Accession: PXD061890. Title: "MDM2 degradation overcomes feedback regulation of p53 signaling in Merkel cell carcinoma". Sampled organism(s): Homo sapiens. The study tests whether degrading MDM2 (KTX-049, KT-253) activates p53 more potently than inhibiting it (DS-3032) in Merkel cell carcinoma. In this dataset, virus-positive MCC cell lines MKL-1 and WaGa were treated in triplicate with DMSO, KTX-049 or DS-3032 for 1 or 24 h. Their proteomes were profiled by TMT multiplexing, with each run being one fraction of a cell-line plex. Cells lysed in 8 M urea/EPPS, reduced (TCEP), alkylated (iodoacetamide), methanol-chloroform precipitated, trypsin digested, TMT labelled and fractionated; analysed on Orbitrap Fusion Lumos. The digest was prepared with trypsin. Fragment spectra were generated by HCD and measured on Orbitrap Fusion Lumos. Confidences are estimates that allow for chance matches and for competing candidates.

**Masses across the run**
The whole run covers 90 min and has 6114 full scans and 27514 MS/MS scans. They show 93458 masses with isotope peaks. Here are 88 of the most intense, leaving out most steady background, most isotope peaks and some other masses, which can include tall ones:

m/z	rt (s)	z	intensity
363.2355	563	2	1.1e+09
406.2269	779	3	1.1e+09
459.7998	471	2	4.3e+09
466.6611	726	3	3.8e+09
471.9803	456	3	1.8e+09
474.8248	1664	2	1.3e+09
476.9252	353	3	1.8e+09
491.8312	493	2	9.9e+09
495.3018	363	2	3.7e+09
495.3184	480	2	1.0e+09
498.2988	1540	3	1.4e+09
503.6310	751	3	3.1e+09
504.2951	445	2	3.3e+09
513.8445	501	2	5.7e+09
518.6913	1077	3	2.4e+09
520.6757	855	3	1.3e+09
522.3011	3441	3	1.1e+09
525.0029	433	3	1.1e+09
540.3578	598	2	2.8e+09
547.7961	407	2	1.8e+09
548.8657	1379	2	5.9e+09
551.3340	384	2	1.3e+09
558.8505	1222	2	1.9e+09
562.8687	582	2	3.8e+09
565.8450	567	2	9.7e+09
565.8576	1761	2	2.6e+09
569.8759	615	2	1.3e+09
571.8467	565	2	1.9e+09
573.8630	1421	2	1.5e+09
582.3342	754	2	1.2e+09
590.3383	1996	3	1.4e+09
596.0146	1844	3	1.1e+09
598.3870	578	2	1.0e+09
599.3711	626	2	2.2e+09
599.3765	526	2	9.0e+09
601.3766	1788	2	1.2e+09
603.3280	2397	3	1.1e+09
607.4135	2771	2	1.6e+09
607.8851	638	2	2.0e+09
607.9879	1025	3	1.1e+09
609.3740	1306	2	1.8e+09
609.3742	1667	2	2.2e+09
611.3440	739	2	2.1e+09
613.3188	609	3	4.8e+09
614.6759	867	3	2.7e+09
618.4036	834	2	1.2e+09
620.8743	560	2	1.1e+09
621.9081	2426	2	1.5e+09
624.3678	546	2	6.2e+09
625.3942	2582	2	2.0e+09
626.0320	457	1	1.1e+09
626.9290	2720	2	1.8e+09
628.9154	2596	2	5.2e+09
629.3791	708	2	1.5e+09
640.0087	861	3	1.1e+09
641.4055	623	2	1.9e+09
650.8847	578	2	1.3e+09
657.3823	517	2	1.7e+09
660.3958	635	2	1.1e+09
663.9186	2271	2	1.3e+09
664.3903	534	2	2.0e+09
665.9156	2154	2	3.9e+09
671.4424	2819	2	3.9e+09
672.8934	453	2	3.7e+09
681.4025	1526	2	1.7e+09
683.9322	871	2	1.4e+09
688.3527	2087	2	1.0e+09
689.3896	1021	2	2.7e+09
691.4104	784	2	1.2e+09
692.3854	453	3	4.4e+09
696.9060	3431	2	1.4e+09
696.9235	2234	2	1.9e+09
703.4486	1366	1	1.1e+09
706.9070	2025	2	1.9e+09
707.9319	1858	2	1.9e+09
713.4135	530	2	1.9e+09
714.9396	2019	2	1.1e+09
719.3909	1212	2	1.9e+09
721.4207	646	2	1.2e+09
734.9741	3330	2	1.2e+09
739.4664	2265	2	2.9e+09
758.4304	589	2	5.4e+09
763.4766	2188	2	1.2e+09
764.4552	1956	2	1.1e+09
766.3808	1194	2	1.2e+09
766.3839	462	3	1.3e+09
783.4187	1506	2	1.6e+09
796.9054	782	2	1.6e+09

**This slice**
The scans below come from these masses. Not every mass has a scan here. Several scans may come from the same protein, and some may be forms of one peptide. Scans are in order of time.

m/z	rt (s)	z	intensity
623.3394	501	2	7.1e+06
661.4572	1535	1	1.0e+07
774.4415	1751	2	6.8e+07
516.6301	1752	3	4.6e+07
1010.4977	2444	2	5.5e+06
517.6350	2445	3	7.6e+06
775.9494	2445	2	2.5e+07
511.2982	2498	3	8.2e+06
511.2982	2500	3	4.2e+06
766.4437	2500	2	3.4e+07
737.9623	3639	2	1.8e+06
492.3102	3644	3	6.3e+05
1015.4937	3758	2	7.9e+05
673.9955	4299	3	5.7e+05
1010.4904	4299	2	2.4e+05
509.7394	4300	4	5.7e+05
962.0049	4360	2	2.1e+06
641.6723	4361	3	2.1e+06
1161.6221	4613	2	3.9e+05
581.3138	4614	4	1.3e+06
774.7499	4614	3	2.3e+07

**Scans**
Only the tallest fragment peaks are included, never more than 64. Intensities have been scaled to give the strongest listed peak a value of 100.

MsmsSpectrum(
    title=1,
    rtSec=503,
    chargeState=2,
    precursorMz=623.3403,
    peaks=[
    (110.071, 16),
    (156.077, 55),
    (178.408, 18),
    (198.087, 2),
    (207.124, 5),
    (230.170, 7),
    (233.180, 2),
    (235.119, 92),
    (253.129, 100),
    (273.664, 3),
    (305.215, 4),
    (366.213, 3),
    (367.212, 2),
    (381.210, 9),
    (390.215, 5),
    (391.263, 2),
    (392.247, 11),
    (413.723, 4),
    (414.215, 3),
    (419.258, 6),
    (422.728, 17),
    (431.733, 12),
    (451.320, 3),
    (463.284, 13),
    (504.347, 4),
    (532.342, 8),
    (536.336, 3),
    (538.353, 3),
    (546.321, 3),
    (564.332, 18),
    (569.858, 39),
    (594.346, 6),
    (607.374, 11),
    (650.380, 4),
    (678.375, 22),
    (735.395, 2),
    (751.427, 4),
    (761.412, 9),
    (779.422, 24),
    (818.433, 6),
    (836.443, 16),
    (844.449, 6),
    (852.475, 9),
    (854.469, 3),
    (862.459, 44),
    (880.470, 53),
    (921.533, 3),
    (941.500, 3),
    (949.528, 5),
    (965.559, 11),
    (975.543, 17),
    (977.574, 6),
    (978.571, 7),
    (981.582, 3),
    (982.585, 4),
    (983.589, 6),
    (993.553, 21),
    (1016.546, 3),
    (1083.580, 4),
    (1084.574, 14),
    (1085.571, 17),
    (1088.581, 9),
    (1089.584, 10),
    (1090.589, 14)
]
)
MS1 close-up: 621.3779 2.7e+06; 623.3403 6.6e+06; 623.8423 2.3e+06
Fragment annotation:
156.077 → y(1) +H
253.129 → y(2) +P
366.213 → y(3) +L
392.247 → b(1) +[TMTpro]-S
463.284 → b(2) +A
564.332 → b(3) +T
678.375 → b(4) +N
779.422 → b(5) +T
880.470 → b(6) +T
993.553 → b(7) +L
235.119 → y(2)-H2O
546.321 → b(3)-H2O
761.412 → b(5)-H2O
862.459 → b(6)-H2O
975.543 → b(7)-H2O
536.336 → a(3)
650.380 → a(4)
751.427 → a(5)
852.475 → a(6)
965.559 → a(7)
110.071 → H immonium
305.215 → whole tag
Leading candidate: [TMTpro]-SATNTTLPH (99%)
Source protein: Transcriptional repressor p66-beta (GATAD2B, Q8WXI9)

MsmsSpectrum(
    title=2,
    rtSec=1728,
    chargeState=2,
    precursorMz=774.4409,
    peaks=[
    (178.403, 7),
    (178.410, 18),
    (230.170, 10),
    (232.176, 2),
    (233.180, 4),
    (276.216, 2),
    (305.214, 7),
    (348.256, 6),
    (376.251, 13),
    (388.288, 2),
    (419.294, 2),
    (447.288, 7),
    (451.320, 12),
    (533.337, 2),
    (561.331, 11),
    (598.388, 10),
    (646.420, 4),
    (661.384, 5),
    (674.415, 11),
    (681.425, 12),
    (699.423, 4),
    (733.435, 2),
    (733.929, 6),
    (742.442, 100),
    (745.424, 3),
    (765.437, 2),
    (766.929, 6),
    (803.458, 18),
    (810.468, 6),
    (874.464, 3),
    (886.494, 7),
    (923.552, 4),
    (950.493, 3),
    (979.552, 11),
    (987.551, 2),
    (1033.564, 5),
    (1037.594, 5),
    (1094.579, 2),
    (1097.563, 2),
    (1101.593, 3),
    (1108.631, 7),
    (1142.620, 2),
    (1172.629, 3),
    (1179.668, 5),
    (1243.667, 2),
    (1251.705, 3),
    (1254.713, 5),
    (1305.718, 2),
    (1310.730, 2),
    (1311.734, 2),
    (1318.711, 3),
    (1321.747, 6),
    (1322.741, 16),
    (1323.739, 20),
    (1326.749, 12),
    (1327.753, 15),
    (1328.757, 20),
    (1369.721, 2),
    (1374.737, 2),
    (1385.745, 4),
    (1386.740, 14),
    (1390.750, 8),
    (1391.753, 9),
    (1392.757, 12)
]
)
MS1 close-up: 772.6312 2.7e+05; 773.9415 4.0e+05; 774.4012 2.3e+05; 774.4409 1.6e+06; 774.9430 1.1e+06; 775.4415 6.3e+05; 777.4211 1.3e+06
Fragment annotation:
451.320 → y(1) +K[TMTpro]
598.388 → y(2) +F
745.424 → y(3) +M[Oxidation]
874.464 → y(4) +E
987.551 → y(5) +L
1101.593 → y(6) +N
1172.629 → y(7) +A
376.251 → b(1) +[TMTpro]-A
447.288 → b(2) +A
561.331 → b(3) +N
674.415 → b(4) +L
803.458 → b(5) +E
950.493 → b(6) +M[Oxidation]
1097.563 → b(7) +F
681.425 → y(3)-CH4SO
810.468 → y(4)-CH4SO
923.552 → y(5)-CH4SO
1037.594 → y(6)-CH4SO
1108.631 → y(7)-CH4SO
886.494 → b(6)-CH4SO
1033.564 → b(7)-CH4SO
348.256 → a(1)
419.294 → a(2)
533.337 → a(3)
646.420 → a(4)
742.442 → precursor-CH4SO++
765.437 → precursor-H2O++
305.214 → whole tag
Leading candidate: [TMTpro]-AANLEM[Oxidation]FK[TMTpro] (99%)
Source protein: Transcriptional repressor p66-beta (GATAD2B, Q8WXI9)

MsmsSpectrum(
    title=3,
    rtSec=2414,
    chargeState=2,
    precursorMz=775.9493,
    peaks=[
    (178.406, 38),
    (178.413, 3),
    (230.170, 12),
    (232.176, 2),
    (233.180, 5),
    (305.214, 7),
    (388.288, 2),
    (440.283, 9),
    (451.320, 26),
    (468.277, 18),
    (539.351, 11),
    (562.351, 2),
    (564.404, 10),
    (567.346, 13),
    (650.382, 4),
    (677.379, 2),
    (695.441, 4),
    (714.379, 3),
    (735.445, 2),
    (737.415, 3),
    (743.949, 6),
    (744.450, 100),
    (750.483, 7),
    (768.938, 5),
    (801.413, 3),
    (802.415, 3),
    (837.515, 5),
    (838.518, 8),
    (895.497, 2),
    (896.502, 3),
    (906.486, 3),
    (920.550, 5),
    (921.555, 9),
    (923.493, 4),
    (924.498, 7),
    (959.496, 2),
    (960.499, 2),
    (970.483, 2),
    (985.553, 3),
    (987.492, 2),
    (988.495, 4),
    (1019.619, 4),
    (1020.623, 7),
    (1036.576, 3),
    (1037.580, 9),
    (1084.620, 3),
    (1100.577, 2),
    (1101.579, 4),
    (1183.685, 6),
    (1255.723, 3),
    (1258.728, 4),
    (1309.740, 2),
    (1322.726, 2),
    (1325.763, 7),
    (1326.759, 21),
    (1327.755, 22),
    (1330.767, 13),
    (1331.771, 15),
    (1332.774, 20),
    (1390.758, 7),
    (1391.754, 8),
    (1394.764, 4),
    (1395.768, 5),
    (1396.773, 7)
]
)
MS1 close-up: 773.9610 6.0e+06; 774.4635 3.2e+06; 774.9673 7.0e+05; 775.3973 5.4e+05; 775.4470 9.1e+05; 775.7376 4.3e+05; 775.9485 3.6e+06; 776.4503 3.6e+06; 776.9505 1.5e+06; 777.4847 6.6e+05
Fragment annotation:
451.320 → y(1) +K[TMTpro]
564.404 → y(2) +I
750.483 → y(3) +W
837.515 → y(4) +S
468.277 → b(1) +[TMTpro]-Y
567.346 → b(2) +V
714.379 → b(3) +M[Oxidation]
801.413 → b(4) +S
987.492 → b(5) +W
1100.577 → b(6) +I
920.550 → y(5)-CH4SO
1019.619 → y(6)-CH4SO
650.382 → b(3)-CH4SO
737.415 → b(4)-CH4SO
923.493 → b(5)-CH4SO
1036.576 → b(6)-CH4SO
440.283 → a(1)
539.351 → a(2)
959.496 → a(5)
743.949 → precursor-CH4SO++
305.214 → whole tag
960.499 → a(5) isotope
Leading candidate: [TMTpro]-YVM[Oxidation]SWIK[TMTpro] (99%)
Source protein: Methionine aminopeptidase 2 (METAP2, P50579)

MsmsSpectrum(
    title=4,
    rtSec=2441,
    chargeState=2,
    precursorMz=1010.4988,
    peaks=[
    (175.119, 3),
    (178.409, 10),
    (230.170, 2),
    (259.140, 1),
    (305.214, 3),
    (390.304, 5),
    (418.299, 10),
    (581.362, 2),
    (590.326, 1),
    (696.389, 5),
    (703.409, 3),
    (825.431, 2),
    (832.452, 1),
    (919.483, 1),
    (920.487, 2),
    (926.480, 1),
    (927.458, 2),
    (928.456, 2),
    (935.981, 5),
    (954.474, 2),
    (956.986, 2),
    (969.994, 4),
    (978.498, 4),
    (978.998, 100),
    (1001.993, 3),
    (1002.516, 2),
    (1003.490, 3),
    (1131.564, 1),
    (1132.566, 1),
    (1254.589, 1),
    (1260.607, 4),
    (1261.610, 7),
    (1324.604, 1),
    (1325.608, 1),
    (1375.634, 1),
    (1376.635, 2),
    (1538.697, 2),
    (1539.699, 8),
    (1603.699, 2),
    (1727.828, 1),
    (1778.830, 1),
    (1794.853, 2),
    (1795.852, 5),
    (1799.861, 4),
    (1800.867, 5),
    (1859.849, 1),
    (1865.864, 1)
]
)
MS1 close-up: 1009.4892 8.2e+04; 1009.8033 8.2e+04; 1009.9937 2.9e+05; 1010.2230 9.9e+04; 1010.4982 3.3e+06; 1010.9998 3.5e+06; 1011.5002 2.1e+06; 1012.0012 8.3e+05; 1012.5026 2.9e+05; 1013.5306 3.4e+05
Fragment annotation:
175.119 → y(1) +R
590.326 → y(5)
703.409 → y(6) +L
832.452 → y(7) +E
919.483 → y(8) +S
1324.604 → y(11) +EEM[Oxidation]
418.299 → b(1) +[TMTpro]-I
581.362 → b(2) +Y
696.389 → b(3) +D
825.431 → b(4) +E
954.474 → b(5) +E
259.140 → y(2)-NH3
1002.516 → y(9)-CH4SO
1131.564 → y(10)-CH4SO
1260.607 → y(11)-CH4SO
1375.634 → y(12)-CH4SO
1538.697 → y(13)-CH4SO
390.304 → a(1)
926.480 → a(5)
978.498 → precursor-CH4SO++
1001.993 → precursor-NH3++
305.214 → whole tag
1132.566 → y(10)-CH4SO isotope
1325.608 → y(11) isotope
Leading candidate: [TMTpro]-IYDEEM[Oxidation]SELSNLTR (99%)
Source protein: LON peptidase N-terminal domain and RING finger protein 2 (LONRF2, Q1L5Z9)

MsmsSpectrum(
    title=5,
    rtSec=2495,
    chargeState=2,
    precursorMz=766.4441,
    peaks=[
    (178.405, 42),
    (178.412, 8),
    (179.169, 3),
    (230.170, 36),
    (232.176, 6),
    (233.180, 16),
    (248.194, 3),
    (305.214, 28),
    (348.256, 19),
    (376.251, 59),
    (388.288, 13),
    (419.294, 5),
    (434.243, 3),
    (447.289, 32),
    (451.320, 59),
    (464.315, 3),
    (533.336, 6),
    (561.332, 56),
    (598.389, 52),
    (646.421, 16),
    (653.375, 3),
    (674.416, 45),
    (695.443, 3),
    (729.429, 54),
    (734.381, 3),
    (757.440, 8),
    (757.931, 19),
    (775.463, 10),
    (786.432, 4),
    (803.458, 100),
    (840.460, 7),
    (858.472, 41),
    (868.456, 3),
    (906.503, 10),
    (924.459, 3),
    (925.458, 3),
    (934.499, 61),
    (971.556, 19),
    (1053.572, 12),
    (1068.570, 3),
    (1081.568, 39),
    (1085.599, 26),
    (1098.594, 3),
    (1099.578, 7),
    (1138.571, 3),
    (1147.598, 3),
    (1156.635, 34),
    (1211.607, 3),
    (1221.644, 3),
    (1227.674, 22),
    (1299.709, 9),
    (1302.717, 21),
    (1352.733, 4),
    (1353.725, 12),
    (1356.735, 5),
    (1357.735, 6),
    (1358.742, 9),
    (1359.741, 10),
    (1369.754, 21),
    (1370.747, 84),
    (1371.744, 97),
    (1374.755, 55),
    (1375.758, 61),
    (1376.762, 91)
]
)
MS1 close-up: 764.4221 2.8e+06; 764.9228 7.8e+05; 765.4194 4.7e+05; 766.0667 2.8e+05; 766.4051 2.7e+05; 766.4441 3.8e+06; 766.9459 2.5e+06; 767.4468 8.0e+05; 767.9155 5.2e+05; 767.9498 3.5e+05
Relative to scan 2, the neutral mass is about 15.99 Da lighter. The peaks in common include that scan's b(1), b(2), b(3), b(4), b(5), y(1) and y(2). Shifted by that mass: that scan's b(6) to 934.499, b(7) to 1081.568, y(3) to 729.429, y(4) to 858.472, y(5) to 971.556.
Fragment annotation:
451.320 → y(1) +K[TMTpro]
598.389 → y(2) +F
729.429 → y(3) +M
858.472 → y(4) +E
971.556 → y(5) +L
1085.599 → y(6) +N
1156.635 → y(7) +A
376.251 → b(1) +[TMTpro]-A
447.289 → b(2) +A
561.332 → b(3) +N
674.416 → b(4) +L
803.458 → b(5) +E
934.499 → b(6) +M
1081.568 → b(7) +F
840.460 → y(4)-H2O
1068.570 → y(6)-NH3
786.432 → b(5)-NH3
348.256 → a(1)
419.294 → a(2)
533.336 → a(3)
646.421 → a(4)
775.463 → a(5)
906.503 → a(6)
1053.572 → a(7)
757.440 → precursor-H2O++
757.931 → precursor-NH3++
305.214 → whole tag
Leading candidate: [TMTpro]-AANLEMFK[TMTpro] (99%)
Source protein: Transcriptional repressor p66-beta (GATAD2B, Q8WXI9)

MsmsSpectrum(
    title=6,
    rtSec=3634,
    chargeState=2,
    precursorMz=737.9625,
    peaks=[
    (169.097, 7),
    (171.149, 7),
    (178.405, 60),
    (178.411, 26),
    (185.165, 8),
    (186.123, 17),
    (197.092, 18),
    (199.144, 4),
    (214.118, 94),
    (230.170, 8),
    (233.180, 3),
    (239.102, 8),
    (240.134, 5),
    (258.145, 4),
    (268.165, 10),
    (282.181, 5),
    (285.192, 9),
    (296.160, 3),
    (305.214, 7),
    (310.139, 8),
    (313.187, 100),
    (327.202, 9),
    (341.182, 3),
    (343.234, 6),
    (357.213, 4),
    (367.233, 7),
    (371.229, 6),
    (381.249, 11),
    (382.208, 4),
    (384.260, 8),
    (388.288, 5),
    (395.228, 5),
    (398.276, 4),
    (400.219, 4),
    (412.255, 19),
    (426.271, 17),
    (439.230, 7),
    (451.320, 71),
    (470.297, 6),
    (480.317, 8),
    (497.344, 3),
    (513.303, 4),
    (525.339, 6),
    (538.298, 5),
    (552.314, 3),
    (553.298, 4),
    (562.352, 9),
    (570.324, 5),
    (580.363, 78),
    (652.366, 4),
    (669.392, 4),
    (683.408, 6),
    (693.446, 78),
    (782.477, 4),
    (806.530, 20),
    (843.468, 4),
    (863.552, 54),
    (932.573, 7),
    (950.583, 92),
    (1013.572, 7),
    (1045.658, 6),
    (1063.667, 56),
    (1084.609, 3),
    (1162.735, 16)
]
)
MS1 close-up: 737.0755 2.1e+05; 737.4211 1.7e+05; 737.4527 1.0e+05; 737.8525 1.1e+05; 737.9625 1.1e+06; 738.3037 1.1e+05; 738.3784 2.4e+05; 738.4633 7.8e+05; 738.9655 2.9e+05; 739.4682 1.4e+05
Fragment annotation:
451.320 → y(1) +K[TMTpro]
580.363 → y(2) +E
693.446 → y(3) +L
806.530 → y(4) +L
863.552 → y(5) +G
950.583 → y(6) +S
1063.667 → y(7) +L
1162.735 → y(8) +V
214.118 → b(2) +VN
313.187 → b(3) +V
412.255 → b(4) +V
525.339 → b(5) +L
669.392 → b(7) +SG
782.477 → b(8) +L
562.352 → y(2)-H2O
932.573 → y(6)-H2O
1045.658 → y(7)-H2O
197.092 → b(2)-NH3
296.160 → b(3)-NH3
395.228 → b(4)-NH3
652.366 → b(7)-NH3
186.123 → a(2)
285.192 → a(3)
384.260 → a(4)
497.344 → a(5)
171.149 → internal VV-CO
199.144 → internal VV
240.134 → internal LSG-H2O
258.145 → internal LSG
357.213 → internal VLSG
371.229 → internal LSGL
426.271 → internal NVVL
305.214 → whole tag
Leading candidate: VNVVLSGLLEK[TMTpro] (99%)
Source protein: LON peptidase N-terminal domain and RING finger protein 2 (LONRF2, Q1L5Z9)

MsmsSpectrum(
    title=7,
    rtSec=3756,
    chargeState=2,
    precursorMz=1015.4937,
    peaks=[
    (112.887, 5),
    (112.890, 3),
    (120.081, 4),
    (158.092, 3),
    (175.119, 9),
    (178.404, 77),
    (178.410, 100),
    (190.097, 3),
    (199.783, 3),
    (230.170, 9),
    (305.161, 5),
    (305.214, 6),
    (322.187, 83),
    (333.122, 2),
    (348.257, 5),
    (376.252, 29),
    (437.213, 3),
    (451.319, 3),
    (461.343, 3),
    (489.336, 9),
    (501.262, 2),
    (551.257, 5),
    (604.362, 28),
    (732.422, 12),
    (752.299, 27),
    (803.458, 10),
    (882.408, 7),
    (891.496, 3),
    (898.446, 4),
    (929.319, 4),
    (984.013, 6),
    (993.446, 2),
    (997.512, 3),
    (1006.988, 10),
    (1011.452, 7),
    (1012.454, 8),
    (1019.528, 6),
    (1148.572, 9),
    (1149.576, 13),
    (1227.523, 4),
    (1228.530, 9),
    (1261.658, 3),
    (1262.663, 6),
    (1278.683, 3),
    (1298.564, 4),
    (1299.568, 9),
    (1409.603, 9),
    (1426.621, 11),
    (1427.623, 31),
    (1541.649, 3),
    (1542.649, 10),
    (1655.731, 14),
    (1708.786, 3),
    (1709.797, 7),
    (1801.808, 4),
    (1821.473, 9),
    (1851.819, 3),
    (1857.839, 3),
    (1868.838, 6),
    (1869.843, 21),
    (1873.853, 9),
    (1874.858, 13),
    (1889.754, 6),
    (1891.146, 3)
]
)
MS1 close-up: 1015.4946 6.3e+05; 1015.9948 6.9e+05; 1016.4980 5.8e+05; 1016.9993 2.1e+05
Fragment annotation:
175.119 → y(1) +R
322.187 → y(2) +F
437.213 → y(3) +D
551.257 → y(4) +N
882.408 → y(6) +IW[Dioxidation]
1011.452 → y(7) +E
1227.523 → y(9) +SE
1298.564 → y(10) +A
1426.621 → y(11) +Q
1541.649 → y(12) +D
376.252 → b(1) +[TMTpro]-A
489.336 → b(2) +L
604.362 → b(3) +D
732.422 → b(4) +Q
803.458 → b(5) +A
1019.528 → b(7) +SE
1148.572 → b(8) +E
1261.658 → b(9) +I
1708.786 → b(12) +W[Dioxidation]ND
158.092 → y(1)-NH3
305.161 → y(2)-NH3
752.299 → y(5)-NH3
993.446 → y(7)-H2O
1409.603 → y(11)-NH3
348.257 → a(1)
461.343 → a(2)
1006.988 → precursor-NH3++
120.081 → F immonium
305.214 → whole tag
1012.454 → y(7) isotope
1149.576 → b(8) isotope
Leading candidate: [TMTpro]-ALDQASEEIW[Dioxidation]NDFR (90%)
Source protein: Methionine aminopeptidase 2 (METAP2, P50579)

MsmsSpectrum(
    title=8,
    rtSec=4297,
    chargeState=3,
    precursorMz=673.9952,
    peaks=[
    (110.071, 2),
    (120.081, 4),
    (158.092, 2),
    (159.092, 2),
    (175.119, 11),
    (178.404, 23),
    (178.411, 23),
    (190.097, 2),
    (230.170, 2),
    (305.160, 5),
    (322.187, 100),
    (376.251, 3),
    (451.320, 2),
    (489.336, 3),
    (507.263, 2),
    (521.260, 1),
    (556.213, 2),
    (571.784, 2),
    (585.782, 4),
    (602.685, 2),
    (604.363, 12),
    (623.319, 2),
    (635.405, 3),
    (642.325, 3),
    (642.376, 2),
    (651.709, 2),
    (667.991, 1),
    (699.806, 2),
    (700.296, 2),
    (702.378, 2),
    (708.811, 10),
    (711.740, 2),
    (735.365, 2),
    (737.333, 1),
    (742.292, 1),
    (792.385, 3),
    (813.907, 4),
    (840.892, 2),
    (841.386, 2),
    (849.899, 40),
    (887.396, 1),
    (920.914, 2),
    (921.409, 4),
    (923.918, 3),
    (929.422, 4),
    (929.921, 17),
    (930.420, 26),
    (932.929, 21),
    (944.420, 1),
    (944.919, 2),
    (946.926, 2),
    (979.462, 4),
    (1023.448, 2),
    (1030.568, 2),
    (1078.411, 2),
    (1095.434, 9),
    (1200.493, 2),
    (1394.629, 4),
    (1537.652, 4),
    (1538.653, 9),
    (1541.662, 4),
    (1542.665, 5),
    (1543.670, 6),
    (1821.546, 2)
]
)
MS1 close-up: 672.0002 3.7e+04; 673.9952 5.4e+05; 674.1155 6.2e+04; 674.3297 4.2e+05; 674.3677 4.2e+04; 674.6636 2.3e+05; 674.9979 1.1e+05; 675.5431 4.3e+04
Compared with scan 7, this peptide measures about 10.01 Da lighter. Shared peaks include scan 7's b(1), b(2), b(3), y(1) and y(2).
Fragment annotation:
175.119 → y(1) +R
322.187 → y(2) +F
737.333 → y(5) +WND
979.462 → y(7) +EI
708.811 → y(11)++
376.251 → b(1) +[TMTpro]-A
489.336 → b(2) +L
604.363 → b(3) +D
158.092 → y(1)-NH3
305.160 → y(2)-NH3
1200.493 → y(9)-NH3
699.806 → y(11)-H2O++
700.296 → y(11)-NH3++
667.991 → precursor-H2O+++
120.081 → F immonium
159.092 → W immonium
Leading candidate: [TMTpro]-ALDQASEEIWNDFR plus a sodium ion in place of a proton (+21.982 Da), site not determined (90%)
Source protein: Methionine aminopeptidase 2 (METAP2, P50579)

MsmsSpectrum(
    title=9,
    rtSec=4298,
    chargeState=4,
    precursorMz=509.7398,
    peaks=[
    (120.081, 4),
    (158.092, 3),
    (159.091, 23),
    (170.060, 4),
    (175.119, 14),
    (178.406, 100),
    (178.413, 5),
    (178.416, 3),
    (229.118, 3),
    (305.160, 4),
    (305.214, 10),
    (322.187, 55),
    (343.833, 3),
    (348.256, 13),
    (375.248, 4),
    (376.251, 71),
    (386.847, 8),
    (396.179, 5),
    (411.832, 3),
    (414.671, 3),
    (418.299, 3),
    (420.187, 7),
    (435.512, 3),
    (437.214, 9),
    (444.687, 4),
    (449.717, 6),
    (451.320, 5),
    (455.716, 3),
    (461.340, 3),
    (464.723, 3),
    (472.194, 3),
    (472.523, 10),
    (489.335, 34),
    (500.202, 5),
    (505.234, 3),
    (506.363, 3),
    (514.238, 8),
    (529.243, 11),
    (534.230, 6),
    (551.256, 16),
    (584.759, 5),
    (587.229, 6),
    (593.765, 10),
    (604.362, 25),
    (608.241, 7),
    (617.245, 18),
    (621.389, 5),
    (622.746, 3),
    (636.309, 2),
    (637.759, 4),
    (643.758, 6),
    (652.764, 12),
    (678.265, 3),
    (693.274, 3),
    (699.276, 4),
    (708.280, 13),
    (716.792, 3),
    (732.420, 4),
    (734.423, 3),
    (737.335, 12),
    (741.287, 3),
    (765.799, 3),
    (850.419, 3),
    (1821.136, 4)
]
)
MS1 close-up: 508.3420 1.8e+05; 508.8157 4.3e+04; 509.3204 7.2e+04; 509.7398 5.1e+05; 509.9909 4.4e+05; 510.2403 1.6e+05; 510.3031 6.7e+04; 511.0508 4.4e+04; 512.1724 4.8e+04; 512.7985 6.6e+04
Compared with scan 7, this peptide measures about 5.96 Da heavier. The peaks in common include scan 7's b(1), b(2), b(3), b(4), y(1), y(2), y(3) and y(4).
Fragment annotation:
175.119 → y(1) +R
322.187 → y(2) +F
437.214 → y(3) +D
551.256 → y(4) +N
737.335 → y(5) +W
850.419 → y(6) +I
617.245 → y(9)++ +SE[Cation:Ca]E
652.764 → y(10)++ +A
716.792 → y(11)++ +Q
376.251 → b(1) +[TMTpro]-A
489.335 → b(2) +L
604.362 → b(3) +D
732.420 → b(4) +Q
158.092 → y(1)-NH3
305.160 → y(2)-NH3
420.187 → y(3)-NH3
534.230 → y(4)-NH3
608.241 → y(9)-H2O++
643.758 → y(10)-H2O++
708.280 → y(11)-NH3++
765.799 → y(12)-NH3++
348.256 → a(1)
461.340 → a(2)
505.234 → precursor-H2O++++
229.118 → internal LD
529.243 → internal IWND
120.081 → F immonium
159.091 → W immonium
305.214 → whole tag
Leading candidate: [TMTpro]-ALDQASEEIWNDFR plus a calcium ion in place of two protons (+37.947 Da), site not determined (90%)
Source protein: Methionine aminopeptidase 2 (METAP2, P50579)

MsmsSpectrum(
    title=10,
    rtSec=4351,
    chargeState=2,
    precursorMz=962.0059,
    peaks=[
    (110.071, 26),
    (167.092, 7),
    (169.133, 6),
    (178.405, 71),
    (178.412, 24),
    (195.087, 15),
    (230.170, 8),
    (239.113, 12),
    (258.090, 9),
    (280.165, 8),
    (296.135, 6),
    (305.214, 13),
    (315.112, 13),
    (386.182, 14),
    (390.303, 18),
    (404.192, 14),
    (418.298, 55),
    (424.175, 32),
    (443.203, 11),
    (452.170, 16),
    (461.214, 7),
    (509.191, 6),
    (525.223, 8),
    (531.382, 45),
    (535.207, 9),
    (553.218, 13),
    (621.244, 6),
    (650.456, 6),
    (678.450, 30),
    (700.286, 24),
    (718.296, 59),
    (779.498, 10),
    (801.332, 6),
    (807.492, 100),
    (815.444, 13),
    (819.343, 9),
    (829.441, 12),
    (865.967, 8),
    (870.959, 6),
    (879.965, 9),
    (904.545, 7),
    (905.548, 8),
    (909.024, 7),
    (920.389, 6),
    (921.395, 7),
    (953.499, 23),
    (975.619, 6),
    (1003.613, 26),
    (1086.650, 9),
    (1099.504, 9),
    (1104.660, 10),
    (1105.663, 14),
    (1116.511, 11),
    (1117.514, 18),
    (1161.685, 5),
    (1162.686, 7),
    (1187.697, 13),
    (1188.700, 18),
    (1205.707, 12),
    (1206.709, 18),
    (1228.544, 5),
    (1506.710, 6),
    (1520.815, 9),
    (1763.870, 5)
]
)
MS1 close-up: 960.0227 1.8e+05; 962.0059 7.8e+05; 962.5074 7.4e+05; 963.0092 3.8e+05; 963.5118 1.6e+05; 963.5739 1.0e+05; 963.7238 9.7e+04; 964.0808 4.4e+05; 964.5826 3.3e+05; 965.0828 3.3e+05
Fragment annotation:
404.192 → y(3) +HTF
461.214 → y(4) +G
621.244 → y(5) +C[Carbamidomethyl]
718.296 → y(6) +P
819.343 → y(7) +T
920.389 → y(8) +T
1116.511 → y(10) +PV
418.298 → b(1) +[TMTpro]-L
531.382 → b(2) +L
678.450 → b(3) +F
807.492 → b(4) +E
904.545 → b(5) +P
1003.613 → b(6) +V
1104.660 → b(7) +T
1205.707 → b(8) +T
386.182 → y(3)-H2O
443.203 → y(4)-H2O
700.286 → y(6)-H2O
801.332 → y(7)-H2O
1086.650 → b(7)-H2O
1187.697 → b(8)-H2O
390.303 → a(1)
650.456 → a(3)
779.498 → a(4)
975.619 → a(6)
167.092 → internal GH-CO
195.087 → internal GH
239.113 → internal HT
258.090 → internal PC[Carbamidomethyl]
296.135 → internal GHT
315.112 → internal PC[Carbamidomethyl]G
452.170 → internal PC[Carbamidomethyl]GH
553.218 → internal PC[Carbamidomethyl]GHT
110.071 → H immonium
305.214 → whole tag
1188.700 → b(8)-H2O isotope
1206.709 → b(8) isotope
Leading candidate: [TMTpro]-LLFEPVTTPC[Carbamidomethyl]GHTF (99%)
Source protein: LON peptidase N-terminal domain and RING finger protein 2 (LONRF2, Q1L5Z9)

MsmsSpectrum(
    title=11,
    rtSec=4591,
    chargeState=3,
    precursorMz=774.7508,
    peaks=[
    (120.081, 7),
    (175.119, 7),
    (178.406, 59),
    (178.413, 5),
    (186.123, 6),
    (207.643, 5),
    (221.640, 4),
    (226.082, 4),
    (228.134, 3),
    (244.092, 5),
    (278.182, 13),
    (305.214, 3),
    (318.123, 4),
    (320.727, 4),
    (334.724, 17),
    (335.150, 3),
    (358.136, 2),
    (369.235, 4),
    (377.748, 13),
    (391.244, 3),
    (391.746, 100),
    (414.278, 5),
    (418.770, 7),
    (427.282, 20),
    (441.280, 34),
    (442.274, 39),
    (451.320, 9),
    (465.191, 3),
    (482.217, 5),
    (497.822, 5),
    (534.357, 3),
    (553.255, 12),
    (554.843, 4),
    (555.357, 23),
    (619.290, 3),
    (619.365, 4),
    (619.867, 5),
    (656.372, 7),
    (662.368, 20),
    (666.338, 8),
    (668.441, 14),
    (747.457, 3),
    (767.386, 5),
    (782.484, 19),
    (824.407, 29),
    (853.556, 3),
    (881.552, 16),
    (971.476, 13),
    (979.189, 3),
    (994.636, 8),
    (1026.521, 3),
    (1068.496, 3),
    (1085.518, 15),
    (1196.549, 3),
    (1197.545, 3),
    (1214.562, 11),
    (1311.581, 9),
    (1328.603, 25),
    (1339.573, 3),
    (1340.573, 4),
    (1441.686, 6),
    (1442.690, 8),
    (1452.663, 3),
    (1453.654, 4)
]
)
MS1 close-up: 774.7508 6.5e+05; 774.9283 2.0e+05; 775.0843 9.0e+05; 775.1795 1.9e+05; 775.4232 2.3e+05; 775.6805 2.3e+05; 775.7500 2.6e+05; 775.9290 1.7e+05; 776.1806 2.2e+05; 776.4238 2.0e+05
Fragment annotation:
175.119 → y(1) +R
335.150 → y(2) +C[Carbamidomethyl]
482.217 → y(3) +F
553.255 → y(4) +A
666.338 → y(5) +L
767.386 → y(6) +T
824.407 → y(7) +G
971.476 → y(8) +F
1085.518 → y(9) +N
1214.562 → y(10) +E
1328.603 → y(11) +N
1441.686 → y(12) +I
442.274 → b(1) +[TMTpro]-H
221.640 → b(1)++
555.357 → b(2) +L
278.182 → b(2)++
668.441 → b(3) +L
334.724 → b(3)++
782.484 → b(4) +N
391.746 → b(4)++
881.552 → b(5) +V
441.280 → b(5)++
994.636 → b(6) +I
497.822 → b(6)++
554.843 → b(7)++ +N
619.365 → b(8)++ +E
318.123 → y(2)-NH3
465.191 → y(3)-NH3
1068.496 → y(9)-NH3
1196.549 → y(10)-H2O
1197.545 → y(10)-NH3
1311.581 → y(11)-NH3
414.278 → a(1)
853.556 → a(5)
226.082 → internal NE-H2O
228.134 → internal LN
244.092 → internal NE
358.136 → internal NEN
120.081 → F immonium
305.214 → whole tag
619.867 → b(8)++ isotope
1442.690 → y(12) isotope
Leading candidate: [TMTpro]-HLLNVINENFGTLAFC[Carbamidomethyl]R (99%)
Source protein: Methionine aminopeptidase 2 (METAP2, P50579)

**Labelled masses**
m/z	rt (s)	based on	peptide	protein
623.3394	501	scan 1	[TMTpro]-SATNTTLPH	GATAD2B
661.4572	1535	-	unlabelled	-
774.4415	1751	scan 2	[TMTpro]-AANLEM[Oxidation]FK[TMTpro]	GATAD2B
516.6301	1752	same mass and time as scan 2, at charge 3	[TMTpro]-AANLEM[Oxidation]FK[TMTpro]	GATAD2B
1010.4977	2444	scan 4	[TMTpro]-IYDEEM[Oxidation]SELSNLTR	LONRF2
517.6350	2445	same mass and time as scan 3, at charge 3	[TMTpro]-YVM[Oxidation]SWIK[TMTpro]	METAP2
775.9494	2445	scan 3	[TMTpro]-YVM[Oxidation]SWIK[TMTpro]	METAP2
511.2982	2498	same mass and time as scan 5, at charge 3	[TMTpro]-AANLEMFK[TMTpro]	GATAD2B
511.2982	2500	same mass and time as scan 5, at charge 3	[TMTpro]-AANLEMFK[TMTpro]	GATAD2B
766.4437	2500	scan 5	[TMTpro]-AANLEMFK[TMTpro]	GATAD2B
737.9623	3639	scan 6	VNVVLSGLLEK[TMTpro]	LONRF2
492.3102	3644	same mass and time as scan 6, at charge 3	VNVVLSGLLEK[TMTpro]	LONRF2
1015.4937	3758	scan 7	[TMTpro]-ALDQASEEIW[Dioxidation]NDFR	METAP2
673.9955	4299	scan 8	[TMTpro]-ALDQASEEIWNDFR and a sodium ion in place of a proton (+21.982 Da), position not fixed by the fragments	METAP2
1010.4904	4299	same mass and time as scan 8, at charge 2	[TMTpro]-ALDQASEEIWNDFR with a sodium ion in place of a proton (+21.982 Da); the site is not settled	METAP2
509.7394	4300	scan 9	[TMTpro]-ALDQASEEIWNDFR with a calcium ion in place of two protons (+37.947 Da); the site is not settled	METAP2
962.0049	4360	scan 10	[TMTpro]-LLFEPVTTPC[Carbamidomethyl]GHTF	LONRF2
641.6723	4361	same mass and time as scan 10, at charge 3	[TMTpro]-LLFEPVTTPC[Carbamidomethyl]GHTF	LONRF2
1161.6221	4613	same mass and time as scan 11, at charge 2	[TMTpro]-HLLNVINENFGTLAFC[Carbamidomethyl]R	METAP2
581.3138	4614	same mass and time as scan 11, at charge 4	[TMTpro]-HLLNVINENFGTLAFC[Carbamidomethyl]R	METAP2
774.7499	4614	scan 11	[TMTpro]-HLLNVINENFGTLAFC[Carbamidomethyl]R	METAP2

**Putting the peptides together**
- Scans 1, 2 and 5: 2 peptides of Transcriptional repressor p66-beta (GATAD2B, Q8WXI9). These scans cover residues 148-155 and 250-258 of its 593 residues.
- Scans 3, 7, 8, 9 and 11: 3 peptides of Methionine aminopeptidase 2 (METAP2, P50579). These scans cover residues 157-170, 182-188 and 401-417 of its 478 residues.
- Scans 4, 6 and 10: 3 peptides of LON peptidase N-terminal domain and RING finger protein 2 (LONRF2, Q1L5Z9). These scans cover residues 179-189, 455-468 and 523-536 of its 754 residues.